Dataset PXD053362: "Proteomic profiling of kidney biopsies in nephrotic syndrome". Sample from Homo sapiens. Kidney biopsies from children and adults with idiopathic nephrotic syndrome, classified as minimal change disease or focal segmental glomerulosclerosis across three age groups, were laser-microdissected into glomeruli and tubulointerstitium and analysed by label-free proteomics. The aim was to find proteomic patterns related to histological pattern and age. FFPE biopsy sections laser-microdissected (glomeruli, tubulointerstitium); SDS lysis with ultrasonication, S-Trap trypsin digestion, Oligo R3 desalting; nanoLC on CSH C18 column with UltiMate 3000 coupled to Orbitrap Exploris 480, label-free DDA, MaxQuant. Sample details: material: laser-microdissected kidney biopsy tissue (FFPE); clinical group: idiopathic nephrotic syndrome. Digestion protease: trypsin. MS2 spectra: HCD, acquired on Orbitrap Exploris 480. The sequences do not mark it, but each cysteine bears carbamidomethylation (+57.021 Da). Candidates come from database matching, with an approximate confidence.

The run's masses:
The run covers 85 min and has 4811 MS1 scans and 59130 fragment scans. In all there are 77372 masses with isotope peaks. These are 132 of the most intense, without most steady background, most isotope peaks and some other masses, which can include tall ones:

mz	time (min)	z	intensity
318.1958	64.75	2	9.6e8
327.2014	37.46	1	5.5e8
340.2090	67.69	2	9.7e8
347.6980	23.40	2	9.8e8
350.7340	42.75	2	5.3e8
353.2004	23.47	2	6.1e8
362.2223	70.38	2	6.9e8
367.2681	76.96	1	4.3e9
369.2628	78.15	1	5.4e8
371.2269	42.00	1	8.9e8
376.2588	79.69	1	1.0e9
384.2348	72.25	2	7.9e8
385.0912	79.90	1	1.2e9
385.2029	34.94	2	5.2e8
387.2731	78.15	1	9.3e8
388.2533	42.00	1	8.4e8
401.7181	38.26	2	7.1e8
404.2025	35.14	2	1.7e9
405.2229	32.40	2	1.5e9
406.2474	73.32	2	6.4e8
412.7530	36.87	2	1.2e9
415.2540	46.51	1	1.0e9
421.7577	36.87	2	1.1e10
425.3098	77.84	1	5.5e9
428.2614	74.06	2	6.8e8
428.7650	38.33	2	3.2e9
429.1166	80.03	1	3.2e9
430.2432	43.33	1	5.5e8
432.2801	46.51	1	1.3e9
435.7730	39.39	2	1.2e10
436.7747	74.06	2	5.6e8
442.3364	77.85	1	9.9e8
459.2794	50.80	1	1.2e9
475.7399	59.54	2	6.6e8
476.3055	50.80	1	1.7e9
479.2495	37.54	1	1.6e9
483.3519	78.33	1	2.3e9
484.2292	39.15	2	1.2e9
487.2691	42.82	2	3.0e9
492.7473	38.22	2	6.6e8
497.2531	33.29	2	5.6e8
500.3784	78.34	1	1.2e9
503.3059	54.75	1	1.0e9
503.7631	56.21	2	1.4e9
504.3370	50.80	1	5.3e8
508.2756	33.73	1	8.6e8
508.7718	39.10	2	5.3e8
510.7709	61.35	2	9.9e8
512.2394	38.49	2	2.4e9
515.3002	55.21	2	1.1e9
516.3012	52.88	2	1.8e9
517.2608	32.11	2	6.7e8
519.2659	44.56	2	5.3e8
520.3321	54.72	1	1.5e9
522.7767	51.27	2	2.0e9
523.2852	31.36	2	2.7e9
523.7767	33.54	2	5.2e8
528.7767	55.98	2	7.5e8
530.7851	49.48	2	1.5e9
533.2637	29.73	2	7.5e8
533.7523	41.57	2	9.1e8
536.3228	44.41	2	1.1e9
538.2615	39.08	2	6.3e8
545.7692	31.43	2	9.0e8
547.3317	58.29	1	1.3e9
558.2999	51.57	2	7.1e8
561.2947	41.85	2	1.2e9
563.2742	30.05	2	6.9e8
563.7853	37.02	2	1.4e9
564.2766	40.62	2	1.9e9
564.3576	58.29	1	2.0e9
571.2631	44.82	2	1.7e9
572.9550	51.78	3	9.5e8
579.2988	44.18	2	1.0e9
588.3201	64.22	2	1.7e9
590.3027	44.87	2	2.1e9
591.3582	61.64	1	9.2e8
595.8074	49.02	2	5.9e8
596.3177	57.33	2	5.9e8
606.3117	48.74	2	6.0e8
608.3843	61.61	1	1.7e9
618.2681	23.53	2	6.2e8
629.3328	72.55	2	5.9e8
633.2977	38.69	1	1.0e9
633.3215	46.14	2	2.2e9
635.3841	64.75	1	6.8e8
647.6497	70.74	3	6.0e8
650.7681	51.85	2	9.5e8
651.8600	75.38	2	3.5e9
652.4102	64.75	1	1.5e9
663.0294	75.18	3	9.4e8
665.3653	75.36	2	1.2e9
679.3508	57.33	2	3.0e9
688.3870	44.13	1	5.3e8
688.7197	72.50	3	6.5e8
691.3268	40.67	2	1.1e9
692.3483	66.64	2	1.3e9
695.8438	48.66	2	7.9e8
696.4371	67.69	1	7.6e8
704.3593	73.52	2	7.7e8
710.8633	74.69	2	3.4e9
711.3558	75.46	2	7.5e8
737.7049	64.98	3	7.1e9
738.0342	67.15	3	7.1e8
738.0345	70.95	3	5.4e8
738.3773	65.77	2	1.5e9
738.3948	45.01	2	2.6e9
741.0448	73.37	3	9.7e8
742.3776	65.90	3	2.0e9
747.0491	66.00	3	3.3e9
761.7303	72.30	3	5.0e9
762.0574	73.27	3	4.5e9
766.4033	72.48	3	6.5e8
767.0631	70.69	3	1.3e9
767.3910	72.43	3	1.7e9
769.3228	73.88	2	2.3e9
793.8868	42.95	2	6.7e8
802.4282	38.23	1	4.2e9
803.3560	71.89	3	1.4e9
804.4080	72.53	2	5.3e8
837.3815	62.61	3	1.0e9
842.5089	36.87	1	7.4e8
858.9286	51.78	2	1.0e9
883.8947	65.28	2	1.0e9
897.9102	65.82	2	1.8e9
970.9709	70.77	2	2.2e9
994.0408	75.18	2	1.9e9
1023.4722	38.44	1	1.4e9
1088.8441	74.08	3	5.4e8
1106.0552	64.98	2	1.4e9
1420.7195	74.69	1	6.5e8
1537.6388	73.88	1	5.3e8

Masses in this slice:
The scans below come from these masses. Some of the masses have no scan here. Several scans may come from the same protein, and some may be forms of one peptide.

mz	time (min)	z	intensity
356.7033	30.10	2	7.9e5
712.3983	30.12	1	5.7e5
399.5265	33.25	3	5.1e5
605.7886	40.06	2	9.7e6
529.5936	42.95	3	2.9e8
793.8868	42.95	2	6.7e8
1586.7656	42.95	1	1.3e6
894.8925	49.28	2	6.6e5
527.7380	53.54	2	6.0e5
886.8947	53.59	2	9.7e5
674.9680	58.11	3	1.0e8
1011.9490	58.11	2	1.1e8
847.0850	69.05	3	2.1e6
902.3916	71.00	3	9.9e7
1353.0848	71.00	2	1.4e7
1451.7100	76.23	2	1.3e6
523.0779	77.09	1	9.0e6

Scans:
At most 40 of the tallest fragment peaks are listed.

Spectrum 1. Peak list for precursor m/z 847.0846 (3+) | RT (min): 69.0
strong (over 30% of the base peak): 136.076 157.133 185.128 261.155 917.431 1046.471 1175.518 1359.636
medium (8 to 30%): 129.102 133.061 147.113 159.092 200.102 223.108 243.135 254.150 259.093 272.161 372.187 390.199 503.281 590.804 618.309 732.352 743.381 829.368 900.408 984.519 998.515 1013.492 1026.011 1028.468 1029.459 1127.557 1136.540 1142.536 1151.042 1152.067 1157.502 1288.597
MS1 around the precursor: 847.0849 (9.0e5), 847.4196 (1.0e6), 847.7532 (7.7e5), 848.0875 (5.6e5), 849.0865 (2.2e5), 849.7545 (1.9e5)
ID: LASYLDK[+162.0528]VQALEEANNDLENK, probable
Protein: Keratin, type I cytoskeletal 9 (KRT9, P35527) (or a close relative), a common contaminant
Marked peaks:
129.102: y1-H2O
136.076: immonium Y
147.113: y1
157.133: a2
185.128: b2
200.102: internal QA
243.135: internal LE
254.150: b3-H2O
259.093: internal EE
261.155: y2
272.161: b3
372.187: y3-H2O
390.199: y3
503.281: y4
590.804: b9++
618.309: y5
732.352: y6
829.368: y7-NH3
900.408: y8-NH3
917.431: y8
1028.468: y9-H2O
1046.471: y9
1157.502: y10-H2O
1175.518: y10
1288.597: y11
1359.636: y12

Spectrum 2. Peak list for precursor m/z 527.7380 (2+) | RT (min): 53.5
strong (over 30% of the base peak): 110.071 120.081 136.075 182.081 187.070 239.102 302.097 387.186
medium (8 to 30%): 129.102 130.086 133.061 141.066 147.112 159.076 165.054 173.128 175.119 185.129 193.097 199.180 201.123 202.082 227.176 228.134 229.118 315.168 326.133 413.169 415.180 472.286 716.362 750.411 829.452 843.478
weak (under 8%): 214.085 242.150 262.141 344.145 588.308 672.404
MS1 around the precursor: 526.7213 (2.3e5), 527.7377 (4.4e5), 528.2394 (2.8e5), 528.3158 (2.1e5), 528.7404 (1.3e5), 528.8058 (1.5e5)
ID: ADDIINSSGY, secure
Protein: Acyl-coenzyme A synthetase ACSM2B, mitochondrial (ACSM2B, Q68CK6)
Marked peaks:
136.075: immonium Y
159.076: a2
182.081: y1
187.070: b2
199.180: internal II-CO
201.123: internal DI-CO
202.082: internal NS
227.176: internal II
228.134: internal IN
229.118: internal DI
239.102: y2
302.097: b3
326.133: y3
344.145: internal DDI
387.186: a4
413.169: y4
415.180: b4

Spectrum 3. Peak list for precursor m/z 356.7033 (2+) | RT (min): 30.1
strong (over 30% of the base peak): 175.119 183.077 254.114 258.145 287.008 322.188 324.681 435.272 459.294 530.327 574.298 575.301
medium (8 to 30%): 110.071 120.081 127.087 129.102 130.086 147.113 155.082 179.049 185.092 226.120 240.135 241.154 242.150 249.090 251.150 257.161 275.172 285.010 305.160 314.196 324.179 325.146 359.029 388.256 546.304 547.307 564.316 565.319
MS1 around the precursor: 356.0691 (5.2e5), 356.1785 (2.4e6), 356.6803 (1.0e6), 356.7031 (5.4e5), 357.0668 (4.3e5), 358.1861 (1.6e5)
ID: [+27.9949]-GPAAIQK, probable
Protein: Keratin, type I cytoskeletal 9 (KRT9, P35527) (or a close relative), a common contaminant
Marked peaks:
129.102: y1-H2O
130.086: y1-NH3
147.113: y1
155.082: a2
183.077: b2
226.120: a3
240.135: internal PAA
254.114: b3
257.161: y2-H2O
258.145: y2-NH3
275.172: y2
314.196: y6++
388.256: y3
459.294: y4
530.327: y5

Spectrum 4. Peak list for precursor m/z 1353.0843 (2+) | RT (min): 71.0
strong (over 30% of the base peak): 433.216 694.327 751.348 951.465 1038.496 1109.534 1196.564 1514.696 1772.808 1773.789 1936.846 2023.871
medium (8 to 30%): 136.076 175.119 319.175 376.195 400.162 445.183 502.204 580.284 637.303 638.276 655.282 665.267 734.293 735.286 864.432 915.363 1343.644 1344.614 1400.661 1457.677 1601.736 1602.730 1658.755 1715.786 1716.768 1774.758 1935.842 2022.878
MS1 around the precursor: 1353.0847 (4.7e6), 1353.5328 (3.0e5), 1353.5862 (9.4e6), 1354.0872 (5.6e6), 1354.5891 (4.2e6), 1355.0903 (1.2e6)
ID: GGGGSFGYSYGGGSGGGFSASSLGGGFGGGSR, secure
Protein: Keratin, type I cytoskeletal 9 (KRT9, P35527) (or a close relative), a common contaminant
Marked peaks:
136.076: immonium Y
175.119: y1
319.175: y3
376.195: y4
433.216: y5
445.183: b6-H2O
502.204: b7-H2O
580.284: y6
637.303: y7
665.267: b8-H2O
694.327: y8
751.348: y9
864.432: y10
915.363: b10-H2O
951.465: y11
1038.496: y12
1109.534: y13
1196.564: y14
1343.644: y15
1400.661: y16
1457.677: y17
1514.696: y18
1601.736: y19
1602.730: y19 M+1
1658.755: y20
1715.786: y21
1772.808: y22
1935.842: y23
1936.846: y23 M+1
2022.878: y24
2023.871: y24 M+1

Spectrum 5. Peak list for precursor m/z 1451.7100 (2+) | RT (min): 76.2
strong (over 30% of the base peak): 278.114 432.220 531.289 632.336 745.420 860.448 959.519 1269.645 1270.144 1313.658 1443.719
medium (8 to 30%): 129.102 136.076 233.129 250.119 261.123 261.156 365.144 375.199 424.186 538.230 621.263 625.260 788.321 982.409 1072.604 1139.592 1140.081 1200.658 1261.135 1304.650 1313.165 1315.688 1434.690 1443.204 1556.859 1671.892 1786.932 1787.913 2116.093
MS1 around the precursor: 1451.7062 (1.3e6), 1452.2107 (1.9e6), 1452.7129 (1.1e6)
ID: NYSPYYNTIDDLKDQIVDLTVGNNK, secure
Protein: Keratin, type I cytoskeletal 9 (KRT9, P35527) (or a close relative), a common contaminant
Marked peaks:
129.102: y1-H2O
136.076: immonium Y
233.129: internal PY-CO
250.119: a2
261.123: internal PY
261.156: y2
278.114: b2
365.144: b3
375.199: y3
424.186: internal PYY
432.220: y4
531.289: y5
538.230: internal PYYN
625.260: b5
632.336: y6
745.420: y7
788.321: b6
860.448: y8
959.519: y9
1072.604: y10
1139.592: y20++
1200.658: y11
1261.135: y22-NH3++
1269.645: y22++
1270.144: y22++ M+1
1304.650: y23-NH3++
1313.165: y23++
1313.658: y23++ M+1
1315.688: y12
1443.204: p-NH3++
1556.859: y14
1671.892: y15
1786.932: y16

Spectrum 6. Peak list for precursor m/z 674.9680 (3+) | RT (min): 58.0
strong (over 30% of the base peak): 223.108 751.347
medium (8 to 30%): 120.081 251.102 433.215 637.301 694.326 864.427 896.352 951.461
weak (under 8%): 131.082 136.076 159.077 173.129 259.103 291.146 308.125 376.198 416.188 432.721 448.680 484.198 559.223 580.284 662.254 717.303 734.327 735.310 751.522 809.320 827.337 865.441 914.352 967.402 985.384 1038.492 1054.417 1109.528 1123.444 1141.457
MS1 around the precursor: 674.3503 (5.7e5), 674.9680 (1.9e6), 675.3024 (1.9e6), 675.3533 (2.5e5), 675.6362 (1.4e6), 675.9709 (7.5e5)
Relative to scan 4, this peptide measures about 682.27 Da lighter. Shared peaks include scan 4's y6, y7, y8, y9, y10, y11, y12 and y13.
ID: SYGGGSGGGFSASSLGGGFGGGSR, secure
Protein: Keratin, type I cytoskeletal 9 (KRT9, P35527) (or a close relative), a common contaminant
Marked peaks:
120.081: immonium F
131.082: internal SA-CO
136.076: immonium Y
159.077: internal SA
223.108: a2
251.102: b2
259.103: internal GGGS
308.125: b3
376.198: y4
416.188: y5-NH3
432.721: y10++
433.215: y5
580.284: y6
637.301: y7
662.254: b9-H2O
694.326: y8
734.327: y9-NH3
751.347: y9
809.320: b10-H2O
827.337: b10
864.427: y10
896.352: b11-H2O
914.352: b11
951.461: y11
967.402: b12-H2O
985.384: b12
1038.492: y12
1054.417: b13-H2O
1109.528: y13
1141.457: b14-H2O

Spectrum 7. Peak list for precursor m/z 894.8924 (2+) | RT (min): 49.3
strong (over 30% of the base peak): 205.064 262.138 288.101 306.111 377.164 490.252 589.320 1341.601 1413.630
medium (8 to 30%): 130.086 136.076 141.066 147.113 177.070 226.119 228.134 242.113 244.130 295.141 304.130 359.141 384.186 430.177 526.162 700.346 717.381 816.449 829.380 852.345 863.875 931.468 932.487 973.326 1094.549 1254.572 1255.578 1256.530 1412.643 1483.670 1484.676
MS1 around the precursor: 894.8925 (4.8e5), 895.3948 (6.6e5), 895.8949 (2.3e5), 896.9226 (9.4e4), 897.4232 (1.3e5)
ID: M[+15.9949]GTAASCYDVQVIDDK, secure
Protein: Acyl-coenzyme A synthetase ACSM2B, mitochondrial (ACSM2B, Q68CK6)
Marked peaks:
130.086: y1-NH3
136.076: immonium Y
141.066: b2-CH4SO
147.113: y1
177.070: a2
205.064: b2
228.134: internal VQ
242.113: b3-CH4SO
244.130: y2-H2O
262.138: y2
288.101: b3-H2O
306.111: b3
359.141: b4-H2O
377.164: y3
384.186: b5-CH4SO
430.177: b5-H2O
490.252: y4
526.162: internal SCYD
589.320: y5
700.346: y6-NH3
717.381: y6
816.449: y7
931.468: y8
973.326: b9
1094.549: y9
1254.572: y10
1255.578: y10 M+1
1341.601: y11
1412.643: b13
1483.670: y13
1484.676: y13 M+1

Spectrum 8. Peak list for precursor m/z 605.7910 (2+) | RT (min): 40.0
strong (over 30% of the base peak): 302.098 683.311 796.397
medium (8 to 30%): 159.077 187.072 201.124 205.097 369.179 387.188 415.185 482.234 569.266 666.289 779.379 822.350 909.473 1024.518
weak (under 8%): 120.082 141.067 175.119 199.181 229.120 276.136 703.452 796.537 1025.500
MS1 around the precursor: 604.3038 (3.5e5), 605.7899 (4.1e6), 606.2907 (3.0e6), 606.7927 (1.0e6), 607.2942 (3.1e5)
Compared with scan 2, this peptide measures about 156.11 Da heavier. The peaks in common include scan 2's b2, b3 and b4. Moved by the same mass: scan 2's y3 to 482.234 (y4 here), y4 to 569.266 (y5 here).
ID: ADDIINSSGYR, secure
Protein: Acyl-coenzyme A synthetase ACSM2B, mitochondrial (ACSM2B, Q68CK6)
Marked peaks:
159.077: a2
175.119: y1
187.072: b2
201.124: internal DI-CO
229.120: internal DI
276.136: y5-H2O++
302.098: b3
387.188: a4
415.185: b4
482.234: y4
569.266: y5
666.289: y6-NH3
683.311: y6
779.379: y7-NH3
796.397: y7
909.473: y8
1024.518: y9

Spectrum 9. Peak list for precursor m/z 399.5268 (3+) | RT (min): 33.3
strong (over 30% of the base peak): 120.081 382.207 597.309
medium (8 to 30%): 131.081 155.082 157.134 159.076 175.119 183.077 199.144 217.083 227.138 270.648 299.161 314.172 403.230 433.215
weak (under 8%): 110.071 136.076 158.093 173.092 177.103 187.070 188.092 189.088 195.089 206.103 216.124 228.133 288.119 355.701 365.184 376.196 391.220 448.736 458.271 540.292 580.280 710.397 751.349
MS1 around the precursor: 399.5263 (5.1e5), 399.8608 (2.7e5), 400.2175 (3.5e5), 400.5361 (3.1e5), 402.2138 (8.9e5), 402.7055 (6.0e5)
Against scan 6, the neutral mass is about 826.32 Da lighter. Recurring here: that scan's y4, y5, y6 and y9.
ID: SASSLGGGFGGGSR, probable
Protein: Keratin, type I cytoskeletal 9 (KRT9, P35527) (or a close relative), a common contaminant
Marked peaks:
120.081: immonium F
131.081: a2
158.093: y1-NH3
159.076: b2
175.119: y1
228.133: internal LGG
376.196: y4
433.215: y5
580.280: y6
751.349: y9

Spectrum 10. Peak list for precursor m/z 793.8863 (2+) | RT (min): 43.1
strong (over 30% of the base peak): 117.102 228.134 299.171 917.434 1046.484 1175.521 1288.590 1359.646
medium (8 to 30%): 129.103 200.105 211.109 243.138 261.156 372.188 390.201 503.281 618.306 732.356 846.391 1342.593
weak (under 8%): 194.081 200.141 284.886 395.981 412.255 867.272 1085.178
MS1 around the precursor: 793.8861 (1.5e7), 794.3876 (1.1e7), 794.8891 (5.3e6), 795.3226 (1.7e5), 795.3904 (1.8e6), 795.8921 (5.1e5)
Compared with scan 1, this peptide measures about 952.47 Da lighter. Shared peaks include scan 1's y4, y5, y6, y8, y9, y10, y11 and y12.
ID: VQALEEANNDLENK, secure
Protein: Keratin, type I cytoskeletal 9 (KRT9, P35527) (or a close relative), a common contaminant
Marked peaks:
129.103: y1-H2O
200.105: internal QA
200.141: a2
211.109: b2-NH3
228.134: b2
261.156: y2
299.171: b3
372.188: y3-H2O
390.201: y3
412.255: b4
503.281: y4
618.306: y5
732.356: y6
846.391: y7
917.434: y8
1046.484: y9
1175.521: y10
1288.590: y11
1342.593: y12-NH3
1359.646: y12

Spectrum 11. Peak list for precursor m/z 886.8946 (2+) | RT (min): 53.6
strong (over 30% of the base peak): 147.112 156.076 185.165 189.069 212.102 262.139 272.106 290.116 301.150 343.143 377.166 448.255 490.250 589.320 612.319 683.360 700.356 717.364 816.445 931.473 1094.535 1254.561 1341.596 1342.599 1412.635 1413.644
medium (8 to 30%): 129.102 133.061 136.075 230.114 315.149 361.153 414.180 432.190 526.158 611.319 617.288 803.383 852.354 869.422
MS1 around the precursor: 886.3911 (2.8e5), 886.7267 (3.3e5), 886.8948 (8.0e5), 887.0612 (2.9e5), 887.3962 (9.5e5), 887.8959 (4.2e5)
Compared with scan 7, the neutral mass is about 16.00 Da lighter. Shared peaks include scan 7's y3, y4, y5, y7, y8, y9, y10 and y11. Shifted by that mass: that scan's b2 to 189.069, b3 to 290.116.
ID: MGTAASCYDVQVIDDK, secure
Protein: Acyl-coenzyme A synthetase ACSM2B, mitochondrial (ACSM2B, Q68CK6)
Marked peaks:
129.102: y1-H2O
136.075: immonium Y
147.112: y1
189.069: b2
212.102: internal GTA-H2O
230.114: internal GTA
262.139: y2
272.106: b3-H2O
290.116: b3
301.150: internal GTAA
343.143: b4-H2O
361.153: b4
377.166: y3
414.180: b5-H2O
432.190: b5
490.250: y4
526.158: internal SCYD
589.320: y5
700.356: y6-NH3
816.445: y7
931.473: y8
1094.535: y9
1254.561: y10
1341.596: y11
1342.599: y11 M+1
1412.635: y12
1413.644: y12 M+1

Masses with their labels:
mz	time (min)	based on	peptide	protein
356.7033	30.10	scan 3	[+27.9949]-GPAAIQK	KRT9 (or a close relative), a contaminant
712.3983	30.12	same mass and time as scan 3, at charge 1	[+27.9949]-GPAAIQK	KRT9 (or a close relative), a contaminant
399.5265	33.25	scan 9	SASSLGGGFGGGSR	KRT9 (or a close relative), a contaminant
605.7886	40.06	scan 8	ADDIINSSGYR	ACSM2B
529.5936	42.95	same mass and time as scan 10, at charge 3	VQALEEANNDLENK	KRT9 (or a close relative), a contaminant
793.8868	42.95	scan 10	VQALEEANNDLENK	KRT9 (or a close relative), a contaminant
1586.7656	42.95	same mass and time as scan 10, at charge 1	VQALEEANNDLENK	KRT9 (or a close relative), a contaminant
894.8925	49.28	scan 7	M[+15.9949]GTAASCYDVQVIDDK	ACSM2B
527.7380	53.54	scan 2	ADDIINSSGY	ACSM2B
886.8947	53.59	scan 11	MGTAASCYDVQVIDDK	ACSM2B
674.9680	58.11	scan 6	SYGGGSGGGFSASSLGGGFGGGSR	KRT9 (or a close relative), a contaminant
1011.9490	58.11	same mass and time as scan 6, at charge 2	SYGGGSGGGFSASSLGGGFGGGSR	KRT9 (or a close relative), a contaminant
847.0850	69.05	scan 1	LASYLDK[+162.0528]VQALEEANNDLENK	KRT9 (or a close relative), a contaminant
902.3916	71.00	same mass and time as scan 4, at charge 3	GGGGSFGYSYGGGSGGGFSASSLGGGFGGGSR	KRT9 (or a close relative), a contaminant
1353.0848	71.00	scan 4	GGGGSFGYSYGGGSGGGFSASSLGGGFGGGSR	KRT9 (or a close relative), a contaminant
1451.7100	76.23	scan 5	NYSPYYNTIDDLKDQIVDLTVGNNK	KRT9 (or a close relative), a contaminant
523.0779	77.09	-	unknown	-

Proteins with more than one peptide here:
- Scans 1, 3, 4, 5, 6, 9 and 10: 7 peptides of Keratin, type I cytoskeletal 9 (KRT9, P35527), a common contaminant. These scans cover residues 64-95, 164-184 and 193-224 of its 623 residues.
- Scans 2, 7, 8 and 11: 3 peptides of Acyl-coenzyme A synthetase ACSM2B, mitochondrial (ACSM2B, Q68CK6). These scans cover residues 383-398 and 462-472 of its 577 residues.